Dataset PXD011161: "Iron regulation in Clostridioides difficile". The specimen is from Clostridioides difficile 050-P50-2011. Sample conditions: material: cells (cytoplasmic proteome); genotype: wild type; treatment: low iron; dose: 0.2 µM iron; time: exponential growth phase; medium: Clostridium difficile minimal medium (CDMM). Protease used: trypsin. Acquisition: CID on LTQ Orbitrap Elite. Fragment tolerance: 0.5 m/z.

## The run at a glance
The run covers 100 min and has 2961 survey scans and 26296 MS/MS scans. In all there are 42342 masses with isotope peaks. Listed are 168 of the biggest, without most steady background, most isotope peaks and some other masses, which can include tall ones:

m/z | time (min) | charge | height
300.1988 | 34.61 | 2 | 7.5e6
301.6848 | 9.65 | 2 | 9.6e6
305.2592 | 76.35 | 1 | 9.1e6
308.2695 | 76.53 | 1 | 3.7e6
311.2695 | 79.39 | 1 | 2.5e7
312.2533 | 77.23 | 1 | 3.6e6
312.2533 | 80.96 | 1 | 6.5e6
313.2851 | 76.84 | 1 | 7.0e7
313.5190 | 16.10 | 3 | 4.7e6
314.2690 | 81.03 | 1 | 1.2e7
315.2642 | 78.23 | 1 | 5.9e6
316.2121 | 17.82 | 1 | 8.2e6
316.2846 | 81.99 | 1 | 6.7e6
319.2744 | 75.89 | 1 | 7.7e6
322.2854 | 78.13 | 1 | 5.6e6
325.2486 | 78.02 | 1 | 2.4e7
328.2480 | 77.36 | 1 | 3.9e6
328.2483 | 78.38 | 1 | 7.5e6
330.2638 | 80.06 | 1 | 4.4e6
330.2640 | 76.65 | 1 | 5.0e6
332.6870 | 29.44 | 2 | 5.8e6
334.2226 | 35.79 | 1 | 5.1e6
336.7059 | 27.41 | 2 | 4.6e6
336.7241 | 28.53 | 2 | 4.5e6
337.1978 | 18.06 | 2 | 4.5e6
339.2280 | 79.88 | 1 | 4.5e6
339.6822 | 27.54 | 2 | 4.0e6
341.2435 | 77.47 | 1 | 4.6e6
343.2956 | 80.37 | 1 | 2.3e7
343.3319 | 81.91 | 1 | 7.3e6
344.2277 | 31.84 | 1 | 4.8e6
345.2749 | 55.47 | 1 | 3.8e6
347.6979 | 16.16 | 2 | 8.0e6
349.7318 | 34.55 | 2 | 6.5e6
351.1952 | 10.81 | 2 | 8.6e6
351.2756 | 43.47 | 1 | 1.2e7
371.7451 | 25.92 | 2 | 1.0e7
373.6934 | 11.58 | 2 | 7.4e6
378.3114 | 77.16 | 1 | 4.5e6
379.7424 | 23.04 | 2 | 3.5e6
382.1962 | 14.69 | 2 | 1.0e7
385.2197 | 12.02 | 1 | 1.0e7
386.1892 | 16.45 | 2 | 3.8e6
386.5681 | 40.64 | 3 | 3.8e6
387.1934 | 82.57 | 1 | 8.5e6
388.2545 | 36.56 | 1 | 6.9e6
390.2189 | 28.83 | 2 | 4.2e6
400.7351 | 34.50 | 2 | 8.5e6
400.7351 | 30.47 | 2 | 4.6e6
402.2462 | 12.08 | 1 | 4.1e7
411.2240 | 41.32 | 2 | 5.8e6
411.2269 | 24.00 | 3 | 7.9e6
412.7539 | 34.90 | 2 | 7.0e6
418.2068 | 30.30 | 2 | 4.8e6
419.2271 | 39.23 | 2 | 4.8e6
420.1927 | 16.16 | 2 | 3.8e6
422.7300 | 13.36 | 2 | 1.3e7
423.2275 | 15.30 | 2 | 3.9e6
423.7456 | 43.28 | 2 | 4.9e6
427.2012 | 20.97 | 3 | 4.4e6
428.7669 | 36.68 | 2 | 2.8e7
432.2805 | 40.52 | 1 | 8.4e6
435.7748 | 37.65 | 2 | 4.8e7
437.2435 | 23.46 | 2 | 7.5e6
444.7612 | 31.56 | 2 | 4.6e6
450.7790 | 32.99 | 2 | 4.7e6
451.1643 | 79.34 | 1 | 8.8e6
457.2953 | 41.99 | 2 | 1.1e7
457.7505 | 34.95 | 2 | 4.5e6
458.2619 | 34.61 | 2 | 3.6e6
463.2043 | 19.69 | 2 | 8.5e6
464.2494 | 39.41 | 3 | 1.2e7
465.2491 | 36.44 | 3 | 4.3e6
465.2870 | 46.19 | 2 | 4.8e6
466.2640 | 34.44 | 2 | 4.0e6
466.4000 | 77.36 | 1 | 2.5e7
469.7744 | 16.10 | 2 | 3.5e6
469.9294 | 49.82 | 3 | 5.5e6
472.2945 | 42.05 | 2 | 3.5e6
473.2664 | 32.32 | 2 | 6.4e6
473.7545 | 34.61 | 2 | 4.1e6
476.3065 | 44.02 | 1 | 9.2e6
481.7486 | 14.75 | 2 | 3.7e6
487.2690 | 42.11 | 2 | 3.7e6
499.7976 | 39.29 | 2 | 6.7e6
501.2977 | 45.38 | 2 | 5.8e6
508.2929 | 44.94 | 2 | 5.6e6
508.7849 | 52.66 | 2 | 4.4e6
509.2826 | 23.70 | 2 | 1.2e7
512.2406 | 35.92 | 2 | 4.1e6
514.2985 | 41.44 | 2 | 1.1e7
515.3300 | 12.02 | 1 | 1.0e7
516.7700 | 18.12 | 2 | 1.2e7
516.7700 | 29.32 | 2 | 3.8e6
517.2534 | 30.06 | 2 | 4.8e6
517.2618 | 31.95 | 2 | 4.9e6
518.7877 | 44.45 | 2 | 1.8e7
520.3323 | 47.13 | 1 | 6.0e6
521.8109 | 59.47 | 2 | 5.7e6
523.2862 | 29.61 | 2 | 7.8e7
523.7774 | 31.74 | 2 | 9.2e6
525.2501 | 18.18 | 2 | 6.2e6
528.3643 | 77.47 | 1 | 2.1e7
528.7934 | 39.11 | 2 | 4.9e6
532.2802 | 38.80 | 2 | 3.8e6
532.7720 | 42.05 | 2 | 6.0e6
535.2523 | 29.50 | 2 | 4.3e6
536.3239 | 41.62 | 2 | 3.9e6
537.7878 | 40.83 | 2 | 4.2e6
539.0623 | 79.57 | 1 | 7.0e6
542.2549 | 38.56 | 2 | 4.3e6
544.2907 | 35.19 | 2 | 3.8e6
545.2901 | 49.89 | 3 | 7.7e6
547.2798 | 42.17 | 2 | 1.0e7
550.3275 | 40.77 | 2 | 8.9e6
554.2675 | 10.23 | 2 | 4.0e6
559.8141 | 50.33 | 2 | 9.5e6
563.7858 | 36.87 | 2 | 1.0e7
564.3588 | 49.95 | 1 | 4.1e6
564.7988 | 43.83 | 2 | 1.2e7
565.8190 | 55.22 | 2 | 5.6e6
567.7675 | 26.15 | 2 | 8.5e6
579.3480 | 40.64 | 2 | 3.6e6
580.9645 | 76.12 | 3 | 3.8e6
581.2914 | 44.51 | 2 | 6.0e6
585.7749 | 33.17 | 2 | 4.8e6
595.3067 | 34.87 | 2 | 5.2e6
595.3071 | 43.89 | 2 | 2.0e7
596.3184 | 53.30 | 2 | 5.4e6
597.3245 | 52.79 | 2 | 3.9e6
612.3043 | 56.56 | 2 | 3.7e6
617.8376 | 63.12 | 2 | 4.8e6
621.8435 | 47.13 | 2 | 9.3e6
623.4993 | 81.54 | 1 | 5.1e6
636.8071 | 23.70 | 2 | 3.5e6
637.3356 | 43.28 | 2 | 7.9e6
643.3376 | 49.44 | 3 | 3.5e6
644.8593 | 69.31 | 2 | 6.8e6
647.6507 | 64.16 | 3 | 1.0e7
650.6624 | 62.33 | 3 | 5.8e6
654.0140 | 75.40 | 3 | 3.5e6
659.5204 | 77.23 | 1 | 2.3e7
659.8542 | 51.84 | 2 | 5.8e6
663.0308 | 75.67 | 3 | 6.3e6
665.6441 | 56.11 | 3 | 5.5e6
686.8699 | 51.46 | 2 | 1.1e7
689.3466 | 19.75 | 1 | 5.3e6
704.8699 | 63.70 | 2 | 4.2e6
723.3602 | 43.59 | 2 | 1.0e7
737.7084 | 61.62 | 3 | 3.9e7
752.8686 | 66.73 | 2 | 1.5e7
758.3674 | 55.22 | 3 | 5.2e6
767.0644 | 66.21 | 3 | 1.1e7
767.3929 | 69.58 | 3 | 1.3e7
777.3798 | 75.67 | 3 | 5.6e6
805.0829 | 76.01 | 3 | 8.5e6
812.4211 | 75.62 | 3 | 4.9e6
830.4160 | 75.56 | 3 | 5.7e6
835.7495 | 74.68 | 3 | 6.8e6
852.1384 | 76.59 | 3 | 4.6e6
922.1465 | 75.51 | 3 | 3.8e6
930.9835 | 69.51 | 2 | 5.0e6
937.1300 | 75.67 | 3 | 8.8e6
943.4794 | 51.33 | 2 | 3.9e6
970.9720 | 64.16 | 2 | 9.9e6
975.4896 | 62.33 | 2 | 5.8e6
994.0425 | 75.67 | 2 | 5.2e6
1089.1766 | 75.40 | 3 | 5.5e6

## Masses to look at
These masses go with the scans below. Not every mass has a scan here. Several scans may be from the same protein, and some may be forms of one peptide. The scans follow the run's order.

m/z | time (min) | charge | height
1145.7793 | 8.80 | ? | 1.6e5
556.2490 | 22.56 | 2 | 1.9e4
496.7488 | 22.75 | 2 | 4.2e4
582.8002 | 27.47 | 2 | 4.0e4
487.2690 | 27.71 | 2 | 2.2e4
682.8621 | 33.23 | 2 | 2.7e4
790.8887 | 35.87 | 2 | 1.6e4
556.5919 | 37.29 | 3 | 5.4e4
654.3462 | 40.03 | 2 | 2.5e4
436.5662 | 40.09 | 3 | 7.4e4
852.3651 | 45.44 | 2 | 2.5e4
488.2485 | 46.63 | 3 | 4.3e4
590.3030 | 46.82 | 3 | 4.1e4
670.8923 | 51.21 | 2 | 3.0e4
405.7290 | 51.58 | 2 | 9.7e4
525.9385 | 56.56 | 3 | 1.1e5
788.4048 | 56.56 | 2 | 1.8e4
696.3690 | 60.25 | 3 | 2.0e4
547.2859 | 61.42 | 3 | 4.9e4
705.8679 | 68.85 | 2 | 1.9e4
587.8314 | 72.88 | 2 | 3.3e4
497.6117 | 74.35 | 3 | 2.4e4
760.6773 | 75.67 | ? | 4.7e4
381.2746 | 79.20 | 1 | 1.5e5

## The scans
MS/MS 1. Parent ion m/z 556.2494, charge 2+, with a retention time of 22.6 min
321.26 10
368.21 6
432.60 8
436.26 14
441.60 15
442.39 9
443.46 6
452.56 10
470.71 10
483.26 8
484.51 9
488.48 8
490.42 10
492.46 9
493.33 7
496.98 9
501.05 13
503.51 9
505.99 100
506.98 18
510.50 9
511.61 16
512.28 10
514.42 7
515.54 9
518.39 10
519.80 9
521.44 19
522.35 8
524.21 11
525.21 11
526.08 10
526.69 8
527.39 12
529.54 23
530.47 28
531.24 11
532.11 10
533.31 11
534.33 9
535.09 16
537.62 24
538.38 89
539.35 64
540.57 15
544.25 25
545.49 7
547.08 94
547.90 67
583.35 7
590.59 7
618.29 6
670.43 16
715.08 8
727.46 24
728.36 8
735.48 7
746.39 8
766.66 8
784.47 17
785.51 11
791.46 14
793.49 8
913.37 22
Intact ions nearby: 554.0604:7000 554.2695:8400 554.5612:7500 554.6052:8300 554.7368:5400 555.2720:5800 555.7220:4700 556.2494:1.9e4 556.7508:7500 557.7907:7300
Fragment annotation: 321.26 is y3, 436.26 is y4, 505.99 is y9++, 512.28 is b5-NH3, 547.08 is precursor-H2O++, 583.35 is y5, 670.43 is y6, 784.47 is y7, 785.51 is y7 isotope, 791.46 is b7, 913.37 is y8
Peptide candidates:
1) TPENSFDSSK (confidence 99%)
Source protein: Cell wall-binding protein Cwp20 (KRQ00_002797, A0A9P4DA22)

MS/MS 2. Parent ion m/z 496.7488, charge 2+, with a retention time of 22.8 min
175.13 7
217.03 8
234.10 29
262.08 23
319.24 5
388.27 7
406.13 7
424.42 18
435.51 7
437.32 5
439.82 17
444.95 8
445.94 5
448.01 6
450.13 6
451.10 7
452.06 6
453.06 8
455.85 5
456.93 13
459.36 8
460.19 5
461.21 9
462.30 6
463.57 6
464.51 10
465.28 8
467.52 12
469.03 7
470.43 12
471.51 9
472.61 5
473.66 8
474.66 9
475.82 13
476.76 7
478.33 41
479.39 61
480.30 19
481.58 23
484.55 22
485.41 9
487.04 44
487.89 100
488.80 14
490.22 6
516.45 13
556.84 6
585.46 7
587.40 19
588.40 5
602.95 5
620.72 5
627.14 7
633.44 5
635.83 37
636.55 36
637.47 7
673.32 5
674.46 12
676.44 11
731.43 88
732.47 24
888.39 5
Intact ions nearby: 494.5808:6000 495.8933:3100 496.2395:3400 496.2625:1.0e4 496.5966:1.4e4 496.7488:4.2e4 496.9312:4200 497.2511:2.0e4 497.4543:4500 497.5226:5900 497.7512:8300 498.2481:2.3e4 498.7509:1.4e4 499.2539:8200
Fragment annotation: 175.13 is y1, 234.10 is a2, 262.08 is b2, 319.24 is b3, 406.13 is b4, 439.82 is y8++, 459.36 is b5-H2O, 487.89 is precursor-H2O++, 516.45 is y4, 587.40 is y5, 674.46 is y6, 731.43 is y7, 732.47 is y7 isotope
Peptide candidates:
1) NFGSAQNVR (confidence 99%)
Source protein: Transcription termination/antitermination protein NusA (nusA, A0AB74QZN1)

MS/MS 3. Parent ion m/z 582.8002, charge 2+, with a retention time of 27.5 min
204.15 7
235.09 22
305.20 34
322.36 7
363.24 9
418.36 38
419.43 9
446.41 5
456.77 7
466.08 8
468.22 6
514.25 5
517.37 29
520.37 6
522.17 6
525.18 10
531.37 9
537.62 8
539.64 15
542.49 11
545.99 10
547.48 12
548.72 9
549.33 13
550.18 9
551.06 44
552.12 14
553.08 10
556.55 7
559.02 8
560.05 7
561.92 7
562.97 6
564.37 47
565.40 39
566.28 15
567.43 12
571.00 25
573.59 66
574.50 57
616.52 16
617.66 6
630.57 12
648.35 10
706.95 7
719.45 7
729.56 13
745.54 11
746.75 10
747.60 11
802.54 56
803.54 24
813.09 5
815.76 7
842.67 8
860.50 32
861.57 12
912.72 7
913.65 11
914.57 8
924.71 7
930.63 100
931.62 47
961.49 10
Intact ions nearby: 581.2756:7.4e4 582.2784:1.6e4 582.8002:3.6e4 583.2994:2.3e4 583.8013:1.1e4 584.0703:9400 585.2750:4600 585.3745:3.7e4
Fragment annotation: 204.15 is y2, 235.09 is b2, 305.20 is y3, 363.24 is b3, 418.36 is y4, 419.43 is y4 isotope, 466.08 is y9++, 517.37 is y5, 539.64 is y10++, 549.33 is b5, 573.59 is precursor-H2O++, 616.52 is y6, 617.66 is y6 isotope, 648.35 is b6, 719.45 is a7, 745.54 is y7, 802.54 is y8, 803.54 is y8 isotope, 860.50 is b8, 861.57 is b8 isotope, 912.72 is y9-H2O, 930.63 is y9, 931.62 is y9 isotope, 961.49 is b9
Peptide candidates:
1) SM[Oxidation]QGEVVITGK (confidence 99%)
Source protein: EAL domain-containing protein (BN1096_520035, A0A031WCT6)

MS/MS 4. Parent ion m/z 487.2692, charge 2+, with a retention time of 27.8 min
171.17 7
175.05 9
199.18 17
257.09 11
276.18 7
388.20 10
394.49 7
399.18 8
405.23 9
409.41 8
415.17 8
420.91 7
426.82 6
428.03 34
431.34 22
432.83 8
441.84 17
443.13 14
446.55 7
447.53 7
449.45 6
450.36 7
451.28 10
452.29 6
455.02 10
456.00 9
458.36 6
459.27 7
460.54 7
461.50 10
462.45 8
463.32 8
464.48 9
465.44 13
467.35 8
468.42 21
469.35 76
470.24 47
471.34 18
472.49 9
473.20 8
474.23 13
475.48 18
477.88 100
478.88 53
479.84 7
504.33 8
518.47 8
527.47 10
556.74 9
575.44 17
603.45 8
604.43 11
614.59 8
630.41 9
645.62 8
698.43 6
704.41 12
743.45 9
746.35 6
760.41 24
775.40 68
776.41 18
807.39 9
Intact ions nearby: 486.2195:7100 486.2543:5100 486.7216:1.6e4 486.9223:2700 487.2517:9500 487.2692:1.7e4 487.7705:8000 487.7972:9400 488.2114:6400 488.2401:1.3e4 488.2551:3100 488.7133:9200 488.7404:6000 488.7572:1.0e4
Fragment annotation: 171.17 is a2, 175.05 is y1, 199.18 is b2, 276.18 is y2, 388.20 is y3-NH3 or y7++, 399.18 is b4, 405.23 is y3, 477.88 is precursor-H2O++, 518.47 is y4, 575.44 is y5, 698.43 is b7, 704.41 is y6, 775.40 is y7, 776.41 is y7 isotope
Peptide candidates:
1) VVAEGIETR (confidence 99%)
Source protein: Diguanylate cyclase domain protein (BN1096_630020, A0A069AHU5)

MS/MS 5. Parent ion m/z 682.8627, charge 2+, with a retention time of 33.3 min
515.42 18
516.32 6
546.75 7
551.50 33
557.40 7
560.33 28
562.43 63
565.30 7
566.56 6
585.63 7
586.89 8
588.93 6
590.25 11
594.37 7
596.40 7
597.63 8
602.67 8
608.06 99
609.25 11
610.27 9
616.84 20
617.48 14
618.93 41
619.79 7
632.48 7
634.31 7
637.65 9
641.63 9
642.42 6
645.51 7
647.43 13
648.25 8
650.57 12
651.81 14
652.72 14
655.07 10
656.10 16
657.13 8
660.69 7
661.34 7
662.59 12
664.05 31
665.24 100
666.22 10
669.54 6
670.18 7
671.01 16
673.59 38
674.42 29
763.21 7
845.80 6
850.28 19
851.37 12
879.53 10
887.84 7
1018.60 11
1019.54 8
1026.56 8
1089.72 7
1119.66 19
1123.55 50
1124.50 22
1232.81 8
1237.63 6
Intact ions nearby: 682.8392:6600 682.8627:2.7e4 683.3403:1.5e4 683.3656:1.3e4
Fragment annotation: no assignments
Peptide candidates: unidentified

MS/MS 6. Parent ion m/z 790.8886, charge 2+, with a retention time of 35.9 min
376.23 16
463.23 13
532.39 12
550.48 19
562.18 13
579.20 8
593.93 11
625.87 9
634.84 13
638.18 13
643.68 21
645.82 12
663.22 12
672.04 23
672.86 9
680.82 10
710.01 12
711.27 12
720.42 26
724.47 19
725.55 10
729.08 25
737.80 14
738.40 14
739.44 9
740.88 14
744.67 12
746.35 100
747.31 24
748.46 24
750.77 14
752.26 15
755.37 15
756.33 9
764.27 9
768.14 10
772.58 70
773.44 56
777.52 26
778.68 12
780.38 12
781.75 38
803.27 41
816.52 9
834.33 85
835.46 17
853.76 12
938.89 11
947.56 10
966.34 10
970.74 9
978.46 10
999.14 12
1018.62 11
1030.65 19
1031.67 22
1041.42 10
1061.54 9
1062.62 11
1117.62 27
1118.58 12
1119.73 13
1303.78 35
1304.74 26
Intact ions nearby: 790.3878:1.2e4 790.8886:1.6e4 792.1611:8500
Fragment annotation: 463.23 is b4, 781.75 is precursor-H2O++, 834.33 is b7, 835.46 is b7 isotope, 947.56 is b8
Peptide candidates:
1) FEDAEELISALSEK (confidence 90%)
Source protein: protein adenylyltransferase (fic, A0AB74QI54)

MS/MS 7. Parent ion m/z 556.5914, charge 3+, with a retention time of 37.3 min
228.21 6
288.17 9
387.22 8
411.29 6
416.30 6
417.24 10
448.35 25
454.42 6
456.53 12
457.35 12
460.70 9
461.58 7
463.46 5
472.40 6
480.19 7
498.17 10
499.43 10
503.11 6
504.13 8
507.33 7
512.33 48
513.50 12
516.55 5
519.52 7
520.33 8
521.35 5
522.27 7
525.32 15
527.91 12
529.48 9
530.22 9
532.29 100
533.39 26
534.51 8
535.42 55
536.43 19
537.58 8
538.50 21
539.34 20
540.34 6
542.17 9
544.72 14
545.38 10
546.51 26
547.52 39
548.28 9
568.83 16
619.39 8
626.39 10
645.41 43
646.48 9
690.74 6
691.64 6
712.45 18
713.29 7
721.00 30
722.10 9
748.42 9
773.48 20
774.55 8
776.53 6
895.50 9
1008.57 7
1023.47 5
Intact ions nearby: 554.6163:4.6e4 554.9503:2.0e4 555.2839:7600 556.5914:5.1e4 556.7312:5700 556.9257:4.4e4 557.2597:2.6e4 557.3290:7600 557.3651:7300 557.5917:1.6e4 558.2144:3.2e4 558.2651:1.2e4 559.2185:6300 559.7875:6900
Fragment annotation: 228.21 is b2, 288.17 is y2, 387.22 is y6++, 417.24 is y3, 448.35 is b7++, 460.70 is y7++, 472.40 is b4, 512.33 is b8++, 525.32 is y8++, 532.29 is y4, 533.39 is y4 isotope, 568.83 is b9++, 619.39 is b5, 626.39 is b10++, 645.41 is y5, 646.48 is y5 isotope, 690.74 is b11++, 721.00 is y11++, 748.42 is b6, 773.48 is y6, 774.55 is y6 isotope, 895.50 is b7, 1023.47 is b8
Peptide candidates:
1) VKDEM[Oxidation]EM[Oxidation]QLDELR (confidence 99%)
Source protein: PTS system, IIabc component (BN1095_650002, A0A069AKD8)

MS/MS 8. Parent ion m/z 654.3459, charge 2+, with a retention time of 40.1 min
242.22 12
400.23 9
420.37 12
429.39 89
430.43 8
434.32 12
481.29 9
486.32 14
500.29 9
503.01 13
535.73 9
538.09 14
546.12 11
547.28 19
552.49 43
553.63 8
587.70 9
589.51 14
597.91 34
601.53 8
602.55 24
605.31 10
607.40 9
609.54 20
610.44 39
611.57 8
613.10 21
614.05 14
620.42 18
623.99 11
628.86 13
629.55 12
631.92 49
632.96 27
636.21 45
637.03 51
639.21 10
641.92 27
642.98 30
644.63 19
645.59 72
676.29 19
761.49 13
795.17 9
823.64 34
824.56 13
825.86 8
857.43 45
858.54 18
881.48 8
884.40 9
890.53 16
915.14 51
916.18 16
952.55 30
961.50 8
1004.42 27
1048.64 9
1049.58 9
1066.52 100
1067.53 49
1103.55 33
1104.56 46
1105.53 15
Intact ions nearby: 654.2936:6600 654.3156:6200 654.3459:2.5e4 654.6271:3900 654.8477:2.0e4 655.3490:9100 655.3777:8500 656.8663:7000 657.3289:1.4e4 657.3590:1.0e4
Fragment annotation: 242.22 is b2, 434.32 is y4, 547.28 is y5, 597.91 is y10++, 645.59 is precursor-H2O++, 676.29 is y6, 761.49 is b6, 823.64 is y7, 824.56 is y7 isotope, 952.55 is y8, 1066.52 is y9, 1067.53 is y9 isotope, 1104.56 is b9, 1105.53 is b9 isotope
Peptide candidates:
1) LKNEFELTEGK (confidence 99%)
Source protein: Heat shock protein 90 (htpG, A0AB74R2J0)

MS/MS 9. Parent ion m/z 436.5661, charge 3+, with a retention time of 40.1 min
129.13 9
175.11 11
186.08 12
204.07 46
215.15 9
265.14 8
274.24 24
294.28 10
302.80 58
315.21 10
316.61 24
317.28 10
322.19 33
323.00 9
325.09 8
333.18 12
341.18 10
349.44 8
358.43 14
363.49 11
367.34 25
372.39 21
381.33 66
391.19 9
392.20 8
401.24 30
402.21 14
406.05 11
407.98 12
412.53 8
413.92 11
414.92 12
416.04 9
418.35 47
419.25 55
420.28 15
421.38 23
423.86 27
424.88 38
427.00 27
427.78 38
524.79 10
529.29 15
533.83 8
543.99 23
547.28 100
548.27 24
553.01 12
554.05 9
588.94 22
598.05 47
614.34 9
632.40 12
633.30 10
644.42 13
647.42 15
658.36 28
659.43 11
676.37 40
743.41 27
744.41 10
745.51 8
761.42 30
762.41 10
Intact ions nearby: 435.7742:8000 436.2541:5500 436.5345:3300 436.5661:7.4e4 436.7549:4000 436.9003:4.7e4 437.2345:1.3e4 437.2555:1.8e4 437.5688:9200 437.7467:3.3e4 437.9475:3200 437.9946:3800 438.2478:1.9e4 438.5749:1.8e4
Same neutral mass as scan 8, in a different charge state and at about the same time. Shared peaks include scan 8's b6, y5, y6 and y10++.
Fragment annotation: 129.13 is y1-H2O, 186.08 is y2-H2O, 204.07 is y2, 274.24 is y5++, 315.21 is y3-H2O, 316.61 is b5++, 333.18 is y3, 381.33 is b6++, 412.53 is y7++, 533.83 is y9++, 547.28 is y5, 548.27 is y5 isotope, 553.01 is b9++, 598.05 is y10++, 632.40 is b5, 676.37 is y6, 761.42 is b6, 762.41 is b6 isotope
Peptide candidates:
1) LKNEFELTEGK (confidence 99%)
Source protein: Heat shock protein 90 (htpG, A0AB74R2J0)

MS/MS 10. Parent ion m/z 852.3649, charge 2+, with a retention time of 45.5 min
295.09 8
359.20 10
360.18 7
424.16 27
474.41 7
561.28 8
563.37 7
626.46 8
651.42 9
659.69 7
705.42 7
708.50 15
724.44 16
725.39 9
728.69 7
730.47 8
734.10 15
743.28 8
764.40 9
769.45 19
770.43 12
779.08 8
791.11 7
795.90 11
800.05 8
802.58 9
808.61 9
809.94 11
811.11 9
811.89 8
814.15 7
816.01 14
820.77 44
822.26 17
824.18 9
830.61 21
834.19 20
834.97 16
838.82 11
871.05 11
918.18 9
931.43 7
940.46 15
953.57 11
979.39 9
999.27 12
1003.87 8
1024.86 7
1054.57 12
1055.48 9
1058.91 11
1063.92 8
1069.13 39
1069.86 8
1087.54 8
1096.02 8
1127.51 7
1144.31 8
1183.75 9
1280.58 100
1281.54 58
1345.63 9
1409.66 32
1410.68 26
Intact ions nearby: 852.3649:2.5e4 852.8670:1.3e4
Fragment annotation: 295.09 is b2, 359.20 is y3, 424.16 is b3, 474.41 is y4, 561.28 is y5, 705.42 is y12++, 724.44 is y6, 725.39 is y6 isotope, 764.40 is b6, 779.08 is y13++, 940.46 is y8, 1054.57 is y9, 1055.48 is y9 isotope, 1280.58 is y11, 1281.54 is y11 isotope, 1345.63 is b11, 1409.66 is y12, 1410.68 is y12 isotope
Peptide candidates:
1) FM[Oxidation]EPENSEYSDALR (confidence 99%)
Source protein: Chaperone protein (SAMEA1710456_03344, A0AAX3H3W4)

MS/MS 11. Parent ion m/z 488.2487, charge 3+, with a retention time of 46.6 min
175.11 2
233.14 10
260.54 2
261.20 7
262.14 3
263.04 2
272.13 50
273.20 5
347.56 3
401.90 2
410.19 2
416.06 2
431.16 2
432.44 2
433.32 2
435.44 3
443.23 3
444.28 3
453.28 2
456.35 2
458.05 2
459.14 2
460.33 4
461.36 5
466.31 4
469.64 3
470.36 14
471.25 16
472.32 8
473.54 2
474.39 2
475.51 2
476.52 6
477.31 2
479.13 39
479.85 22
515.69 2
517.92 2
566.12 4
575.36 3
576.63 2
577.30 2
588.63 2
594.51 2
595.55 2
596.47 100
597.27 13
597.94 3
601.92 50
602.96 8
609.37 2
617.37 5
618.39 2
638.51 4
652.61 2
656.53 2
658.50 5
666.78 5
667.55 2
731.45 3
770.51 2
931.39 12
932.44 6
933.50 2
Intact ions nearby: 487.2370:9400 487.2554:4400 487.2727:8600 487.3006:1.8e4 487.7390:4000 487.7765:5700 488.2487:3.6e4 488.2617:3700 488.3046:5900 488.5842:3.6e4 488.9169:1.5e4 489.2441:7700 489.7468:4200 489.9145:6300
Fragment annotation: 175.11 is y1, 233.14 is a2, 261.20 is b2, 272.13 is y2, 443.23 is b4-H2O, 461.36 is b4, 575.36 is b5, 596.47 is b10++, 601.92 is y10++, 658.50 is y11++
Peptide candidates:
1) FLAENPKEFDPR (confidence 98%)
Source protein: Fructose-1,6-bisphosphate aldolase (fba, A0A031WAY2)

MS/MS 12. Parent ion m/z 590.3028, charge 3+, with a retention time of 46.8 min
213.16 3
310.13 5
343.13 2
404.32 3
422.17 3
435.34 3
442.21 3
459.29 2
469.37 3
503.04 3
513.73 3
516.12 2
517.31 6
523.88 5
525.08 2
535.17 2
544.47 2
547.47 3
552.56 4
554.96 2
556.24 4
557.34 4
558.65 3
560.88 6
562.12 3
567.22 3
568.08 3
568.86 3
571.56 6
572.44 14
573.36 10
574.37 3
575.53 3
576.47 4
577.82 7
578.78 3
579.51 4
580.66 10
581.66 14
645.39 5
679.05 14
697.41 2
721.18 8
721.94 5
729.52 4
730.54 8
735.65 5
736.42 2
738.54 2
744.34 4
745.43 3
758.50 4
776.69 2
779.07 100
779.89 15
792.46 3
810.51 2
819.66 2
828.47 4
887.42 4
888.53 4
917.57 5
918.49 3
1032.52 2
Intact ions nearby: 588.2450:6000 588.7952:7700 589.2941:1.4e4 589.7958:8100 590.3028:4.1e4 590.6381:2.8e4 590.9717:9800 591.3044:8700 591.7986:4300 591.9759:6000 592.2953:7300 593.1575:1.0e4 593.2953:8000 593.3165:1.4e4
Fragment annotation: 310.13 is y2, 679.05 is y12++, 730.54 is b14++, 779.07 is y14++, 828.47 is y15++
Peptide candidates:
1) LVSLGEISENKSSDYK (confidence 90%)
Source protein: Heat shock protein 90 (htpG, A0AB74R2J0)

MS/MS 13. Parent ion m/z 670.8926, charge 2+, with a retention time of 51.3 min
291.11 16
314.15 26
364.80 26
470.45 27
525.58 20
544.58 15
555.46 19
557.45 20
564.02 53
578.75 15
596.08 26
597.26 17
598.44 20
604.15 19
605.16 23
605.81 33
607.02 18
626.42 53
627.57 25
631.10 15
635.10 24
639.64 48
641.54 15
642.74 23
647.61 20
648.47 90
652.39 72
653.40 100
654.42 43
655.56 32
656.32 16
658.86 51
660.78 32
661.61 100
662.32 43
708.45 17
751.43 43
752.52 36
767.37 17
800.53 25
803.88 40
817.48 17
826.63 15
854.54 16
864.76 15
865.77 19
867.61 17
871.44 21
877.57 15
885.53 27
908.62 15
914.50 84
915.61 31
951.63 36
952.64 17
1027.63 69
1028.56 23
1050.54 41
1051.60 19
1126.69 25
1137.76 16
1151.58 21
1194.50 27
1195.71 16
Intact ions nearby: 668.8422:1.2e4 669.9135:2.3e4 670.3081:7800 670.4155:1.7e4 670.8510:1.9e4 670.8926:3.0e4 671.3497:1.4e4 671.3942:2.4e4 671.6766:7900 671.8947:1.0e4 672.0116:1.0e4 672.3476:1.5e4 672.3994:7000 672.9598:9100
Fragment annotation: 314.15 is b3, 470.45 is y4, 557.45 is y5, 564.02 is y10++, 652.39 is b6-H2O, 661.61 is precursor-H2O++, 767.37 is b7-NH3, 800.53 is y7, 854.54 is b8-NH3, 871.44 is b8, 914.50 is y8, 915.61 is y8 isotope, 1027.63 is y9, 1028.56 is y9 isotope, 1126.69 is y10, 1194.50 is b11
Peptide candidates:
1) TLVINENSPIIK (confidence 99%)
Source protein: Heat shock protein 90 (htpG, A0AB74R2J0)

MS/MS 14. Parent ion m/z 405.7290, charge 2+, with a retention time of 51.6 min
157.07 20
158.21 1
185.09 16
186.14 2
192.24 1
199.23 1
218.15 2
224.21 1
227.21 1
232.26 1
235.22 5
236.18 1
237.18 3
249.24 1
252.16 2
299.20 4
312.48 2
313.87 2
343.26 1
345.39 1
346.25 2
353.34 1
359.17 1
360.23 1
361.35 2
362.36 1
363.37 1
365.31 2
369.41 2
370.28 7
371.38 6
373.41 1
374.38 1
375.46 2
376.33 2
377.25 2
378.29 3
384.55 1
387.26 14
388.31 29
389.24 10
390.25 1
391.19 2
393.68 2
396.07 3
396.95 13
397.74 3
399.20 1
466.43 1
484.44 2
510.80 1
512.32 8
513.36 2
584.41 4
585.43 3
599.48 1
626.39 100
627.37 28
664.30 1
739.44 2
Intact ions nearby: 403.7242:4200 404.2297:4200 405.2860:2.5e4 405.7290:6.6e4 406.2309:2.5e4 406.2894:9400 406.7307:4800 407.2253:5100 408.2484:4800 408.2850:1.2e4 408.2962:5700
Fragment annotation: 157.07 is a2, 185.09 is b2, 299.20 is b3, 365.31 is y3, 370.28 is y6++, 396.95 is precursor-H2O++, 512.32 is y4, 513.36 is y4 isotope, 626.39 is y5, 627.37 is y5 isotope
Peptide candidates:
1) AINFFAK (confidence 99%)
Source protein: Phosphatidylglycerol lysyltransferase (mprF, A0AAX3GZP9)

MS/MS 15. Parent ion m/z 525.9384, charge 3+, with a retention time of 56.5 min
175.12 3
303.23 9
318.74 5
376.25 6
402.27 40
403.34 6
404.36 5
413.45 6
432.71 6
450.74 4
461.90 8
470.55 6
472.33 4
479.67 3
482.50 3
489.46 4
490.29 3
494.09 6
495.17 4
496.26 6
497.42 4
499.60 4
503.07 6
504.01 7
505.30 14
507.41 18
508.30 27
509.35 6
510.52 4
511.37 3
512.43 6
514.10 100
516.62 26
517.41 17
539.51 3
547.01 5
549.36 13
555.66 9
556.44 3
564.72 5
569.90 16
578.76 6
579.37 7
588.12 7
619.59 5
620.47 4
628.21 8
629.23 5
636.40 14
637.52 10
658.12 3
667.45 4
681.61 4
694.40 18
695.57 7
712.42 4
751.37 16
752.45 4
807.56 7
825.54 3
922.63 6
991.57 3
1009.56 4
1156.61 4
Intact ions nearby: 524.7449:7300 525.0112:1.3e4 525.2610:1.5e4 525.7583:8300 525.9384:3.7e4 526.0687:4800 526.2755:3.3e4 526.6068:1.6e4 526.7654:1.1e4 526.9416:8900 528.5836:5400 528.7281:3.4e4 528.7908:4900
Fragment annotation: 175.12 is y1, 303.23 is y2, 318.74 is y5++, 376.25 is y6++, 402.27 is y3, 403.34 is y3 isotope, 413.45 is b7++, 432.71 is y7++, 461.90 is b8-H2O++, 505.30 is b9-H2O++, 514.10 is b9++, 549.36 is y4, 636.40 is y5, 667.45 is y11++, 694.40 is b6-H2O, 695.57 is b6-H2O isotope, 712.42 is b6, 751.37 is y6, 752.45 is y6 isotope, 825.54 is b7, 1009.56 is b9-H2O, 1156.61 is b10-H2O
Peptide candidates:
1) ELKPDELDSFVQR (confidence 99%)
Source protein: Heat shock protein 90 (htpG, A0AB74R2J0)

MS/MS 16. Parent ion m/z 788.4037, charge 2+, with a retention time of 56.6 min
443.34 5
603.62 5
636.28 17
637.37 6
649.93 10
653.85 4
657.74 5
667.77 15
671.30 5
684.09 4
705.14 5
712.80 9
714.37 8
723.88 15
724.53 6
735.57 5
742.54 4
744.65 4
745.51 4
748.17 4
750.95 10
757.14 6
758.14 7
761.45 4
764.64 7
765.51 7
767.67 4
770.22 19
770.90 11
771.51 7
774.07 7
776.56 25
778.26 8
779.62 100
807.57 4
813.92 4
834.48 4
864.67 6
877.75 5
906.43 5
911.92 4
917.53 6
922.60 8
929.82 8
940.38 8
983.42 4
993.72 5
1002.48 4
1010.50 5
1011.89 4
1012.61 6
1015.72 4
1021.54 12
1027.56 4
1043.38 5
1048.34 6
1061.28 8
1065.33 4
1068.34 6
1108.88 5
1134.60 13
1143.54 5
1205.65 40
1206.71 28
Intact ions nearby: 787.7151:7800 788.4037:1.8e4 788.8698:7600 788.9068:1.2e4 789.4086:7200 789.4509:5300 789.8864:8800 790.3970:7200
Fragment annotation: 636.28 is y5, 637.37 is y5 isotope, 667.77 is y11++, 723.88 is y12++, 779.62 is precursor-H2O++, 940.38 is b8, 1010.50 is b9-NH3, 1027.56 is b9, 1205.65 is y10, 1206.71 is y10 isotope
Peptide candidates:
1) ELKPDELDSFVQR (confidence 99%)
Source protein: Heat shock protein 90 (htpG, A0AB74R2J0)

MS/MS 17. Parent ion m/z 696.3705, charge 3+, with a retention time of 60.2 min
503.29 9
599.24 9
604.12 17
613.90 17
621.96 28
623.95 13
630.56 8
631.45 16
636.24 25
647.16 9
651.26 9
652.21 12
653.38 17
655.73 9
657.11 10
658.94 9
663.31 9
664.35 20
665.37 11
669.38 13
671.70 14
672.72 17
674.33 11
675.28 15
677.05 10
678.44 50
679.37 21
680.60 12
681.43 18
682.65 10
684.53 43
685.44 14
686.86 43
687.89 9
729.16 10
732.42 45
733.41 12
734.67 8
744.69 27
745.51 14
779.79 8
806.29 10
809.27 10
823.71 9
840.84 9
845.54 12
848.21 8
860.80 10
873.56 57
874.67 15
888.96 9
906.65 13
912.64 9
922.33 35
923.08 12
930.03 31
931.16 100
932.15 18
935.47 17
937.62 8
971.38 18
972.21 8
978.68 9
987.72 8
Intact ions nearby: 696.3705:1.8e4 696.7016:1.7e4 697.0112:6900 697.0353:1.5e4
Fragment annotation: 503.29 is y4, 599.24 is b5, 621.96 is b11++, 631.45 is y5, 678.44 is b12++, 729.16 is b13++, 732.42 is y6, 733.41 is y6 isotope, 845.54 is y7, 873.56 is y15++, 906.65 is b16++, 931.16 is y16++, 987.72 is y17++
Peptide candidates:
1) LIDEQGKLTDEITQNIEK (confidence 99%)
Source protein: RNA-binding protein (yhgF, A0AB74R3T8)

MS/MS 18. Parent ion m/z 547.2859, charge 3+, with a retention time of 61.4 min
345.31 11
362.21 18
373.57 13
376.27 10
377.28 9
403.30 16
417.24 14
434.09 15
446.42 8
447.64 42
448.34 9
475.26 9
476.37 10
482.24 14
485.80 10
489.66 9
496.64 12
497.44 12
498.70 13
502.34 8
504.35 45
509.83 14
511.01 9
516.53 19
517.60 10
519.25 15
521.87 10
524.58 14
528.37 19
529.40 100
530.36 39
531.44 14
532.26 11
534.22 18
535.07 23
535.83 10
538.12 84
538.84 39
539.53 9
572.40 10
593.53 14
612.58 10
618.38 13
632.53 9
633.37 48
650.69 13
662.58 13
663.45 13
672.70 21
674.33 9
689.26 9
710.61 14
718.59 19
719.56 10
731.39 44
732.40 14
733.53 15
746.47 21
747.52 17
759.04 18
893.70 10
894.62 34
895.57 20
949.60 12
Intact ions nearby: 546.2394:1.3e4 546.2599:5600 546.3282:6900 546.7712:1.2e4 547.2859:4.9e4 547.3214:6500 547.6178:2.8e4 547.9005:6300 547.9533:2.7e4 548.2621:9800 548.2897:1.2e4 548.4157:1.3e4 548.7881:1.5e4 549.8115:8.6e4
Fragment annotation: 417.24 is y3, 447.64 is y7++ or b8++, 504.35 is b9++, 524.58 is y9++, 538.84 is b10-H2O++, 593.53 is b5, 612.58 is b11++, 633.37 is y5, 733.53 is b13++, 746.47 is y6, 893.70 is y7, 894.62 is b8, 895.57 is b8 isotope
Peptide candidates:
1) VHLENPGFISELER (confidence 99%)
Source protein: EAL domain-containing protein (BN1096_520035, A0A031WCT6)

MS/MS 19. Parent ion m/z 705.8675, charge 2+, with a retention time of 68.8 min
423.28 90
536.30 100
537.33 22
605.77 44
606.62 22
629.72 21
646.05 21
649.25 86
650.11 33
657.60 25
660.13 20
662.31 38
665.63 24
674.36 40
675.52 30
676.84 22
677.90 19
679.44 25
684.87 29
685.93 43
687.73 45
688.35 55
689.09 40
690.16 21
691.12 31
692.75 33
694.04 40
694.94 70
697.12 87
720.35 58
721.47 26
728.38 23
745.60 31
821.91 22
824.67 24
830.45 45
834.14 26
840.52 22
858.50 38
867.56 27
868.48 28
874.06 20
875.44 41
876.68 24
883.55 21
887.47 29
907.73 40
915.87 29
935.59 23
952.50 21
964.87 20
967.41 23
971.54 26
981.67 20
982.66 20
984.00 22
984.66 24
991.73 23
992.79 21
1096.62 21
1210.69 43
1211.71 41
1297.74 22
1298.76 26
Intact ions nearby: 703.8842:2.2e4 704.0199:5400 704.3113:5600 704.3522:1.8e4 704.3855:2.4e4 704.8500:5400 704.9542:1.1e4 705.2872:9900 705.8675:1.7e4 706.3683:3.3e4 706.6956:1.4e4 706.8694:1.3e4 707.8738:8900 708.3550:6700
Fragment annotation: 423.28 is y3, 536.30 is y4, 537.33 is y4 isotope, 605.77 is y10++, 649.25 is y5, 650.11 is y5 isotope, 691.12 is b6, 697.12 is precursor-H2O++, 720.35 is y6, 721.47 is y6 isotope, 867.56 is y7, 875.44 is b8, 971.54 is b9-NH3, 981.67 is y8, 1096.62 is y9, 1210.69 is y10, 1211.71 is y10 isotope, 1297.74 is y11
Peptide candidates:
1) ISNDNFAIIFEK (confidence 99%)
Source protein: EAL domain-containing protein (BN1096_520035, A0A031WCT6)

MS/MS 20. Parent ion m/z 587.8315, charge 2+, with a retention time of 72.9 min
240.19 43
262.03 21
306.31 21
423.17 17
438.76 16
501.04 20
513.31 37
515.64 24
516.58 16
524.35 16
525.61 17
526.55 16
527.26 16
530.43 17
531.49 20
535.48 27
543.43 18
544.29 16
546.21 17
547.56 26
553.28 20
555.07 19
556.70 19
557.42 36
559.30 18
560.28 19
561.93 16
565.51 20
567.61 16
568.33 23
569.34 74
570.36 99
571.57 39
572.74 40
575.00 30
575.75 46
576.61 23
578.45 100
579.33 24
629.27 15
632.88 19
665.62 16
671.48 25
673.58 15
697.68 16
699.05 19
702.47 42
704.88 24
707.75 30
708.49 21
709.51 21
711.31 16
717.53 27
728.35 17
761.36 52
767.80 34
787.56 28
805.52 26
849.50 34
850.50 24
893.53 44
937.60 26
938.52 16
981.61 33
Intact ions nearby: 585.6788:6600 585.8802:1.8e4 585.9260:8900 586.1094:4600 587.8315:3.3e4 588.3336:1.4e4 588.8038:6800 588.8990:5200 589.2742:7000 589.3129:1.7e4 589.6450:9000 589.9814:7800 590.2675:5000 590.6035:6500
Fragment annotation: no assignments
Peptide candidates: no reliable match

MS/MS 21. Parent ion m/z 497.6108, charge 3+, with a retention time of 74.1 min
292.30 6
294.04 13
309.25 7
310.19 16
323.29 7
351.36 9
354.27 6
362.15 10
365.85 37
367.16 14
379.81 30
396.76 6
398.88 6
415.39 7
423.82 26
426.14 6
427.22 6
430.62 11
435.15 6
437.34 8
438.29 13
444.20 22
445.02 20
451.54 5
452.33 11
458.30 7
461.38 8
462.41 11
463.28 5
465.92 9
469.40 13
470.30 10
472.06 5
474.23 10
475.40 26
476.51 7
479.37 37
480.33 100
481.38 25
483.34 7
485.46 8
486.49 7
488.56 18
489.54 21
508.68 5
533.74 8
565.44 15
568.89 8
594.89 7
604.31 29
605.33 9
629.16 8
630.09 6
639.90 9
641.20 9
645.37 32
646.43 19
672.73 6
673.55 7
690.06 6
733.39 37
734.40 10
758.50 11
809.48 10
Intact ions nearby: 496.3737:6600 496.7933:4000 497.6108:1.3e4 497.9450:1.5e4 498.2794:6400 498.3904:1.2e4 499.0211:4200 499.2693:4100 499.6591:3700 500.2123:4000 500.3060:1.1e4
Fragment annotation: 362.15 is y3, 367.16 is y6++, 379.81 is b6++, 423.82 is y7++, 444.20 is b7++, 458.30 is y4-NH3, 475.40 is y4, 476.51 is y4 isotope, 480.33 is y8++, 565.44 is b9++, 604.31 is y5, 605.33 is y5 isotope, 645.37 is b5, 733.39 is y6, 734.40 is y6 isotope, 758.50 is b6
Peptide candidates:
1) LRFDILEEIQSK (confidence 99%)
Source protein: Fructose-1,6-bisphosphate aldolase (fba, A0A031WAY2)

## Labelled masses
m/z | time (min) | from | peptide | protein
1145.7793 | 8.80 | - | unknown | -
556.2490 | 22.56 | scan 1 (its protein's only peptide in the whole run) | TPENSFDSSK | Cell wall-binding protein Cwp20 (A0A9P4DA22) (rests on one peptide)
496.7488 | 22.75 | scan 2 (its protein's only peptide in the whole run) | NFGSAQNVR | nusA (rests on one peptide)
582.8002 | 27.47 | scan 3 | SM[Oxidation]QGEVVITGK | EAL domain-containing protein (A0A031WCT6)
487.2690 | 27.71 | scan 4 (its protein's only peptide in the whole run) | VVAEGIETR | Diguanylate cyclase domain protein (A0A069AHU5) (rests on one peptide)
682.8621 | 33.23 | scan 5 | unknown | -
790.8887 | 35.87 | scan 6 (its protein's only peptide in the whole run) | FEDAEELISALSEK | fic (rests on one peptide)
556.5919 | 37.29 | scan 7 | VKDEM[Oxidation]EM[Oxidation]QLDELR | PTS system, IIabc component (A0A069AKD8)
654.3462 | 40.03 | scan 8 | LKNEFELTEGK | htpG
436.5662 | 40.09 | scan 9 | LKNEFELTEGK | htpG
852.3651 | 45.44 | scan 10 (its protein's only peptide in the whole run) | FM[Oxidation]EPENSEYSDALR | Chaperone protein (A0AAX3H3W4) (rests on one peptide)
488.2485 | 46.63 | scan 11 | FLAENPKEFDPR | fba
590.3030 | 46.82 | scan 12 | LVSLGEISENKSSDYK | htpG
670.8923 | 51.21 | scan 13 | TLVINENSPIIK | htpG
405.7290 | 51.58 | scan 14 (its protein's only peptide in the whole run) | AINFFAK | mprF (rests on one peptide)
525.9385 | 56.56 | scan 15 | ELKPDELDSFVQR | htpG
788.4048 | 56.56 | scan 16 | ELKPDELDSFVQR | htpG
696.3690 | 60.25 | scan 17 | LIDEQGKLTDEITQNIEK | yhgF
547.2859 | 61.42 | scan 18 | VHLENPGFISELER | EAL domain-containing protein (A0A031WCT6)
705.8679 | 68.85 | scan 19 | ISNDNFAIIFEK | EAL domain-containing protein (A0A031WCT6)
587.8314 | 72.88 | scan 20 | unknown | -
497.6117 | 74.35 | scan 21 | LRFDILEEIQSK | fba
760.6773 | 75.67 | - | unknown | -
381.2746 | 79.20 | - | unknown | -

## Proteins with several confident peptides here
- Scans 3, 18 and 19: 3 peptides of EAL domain-containing protein (BN1096_520035, A0A031WCT6). These scans cover residues 130-140, 403-414 and 595-608 of its 759 residues.
- Scans 8, 9, 12, 13, 15 and 16: 4 peptides of Heat shock protein 90 (htpG, A0AB74R2J0). These scans cover residues 48-63, 302-312, 579-590 and 622-634 of its 645 residues.
- Scans 11 and 21: 2 peptides of Fructose-1,6-bisphosphate aldolase (fba, A0A031WAY2). These scans cover residues 189-200 and 268-279 of its 308 residues.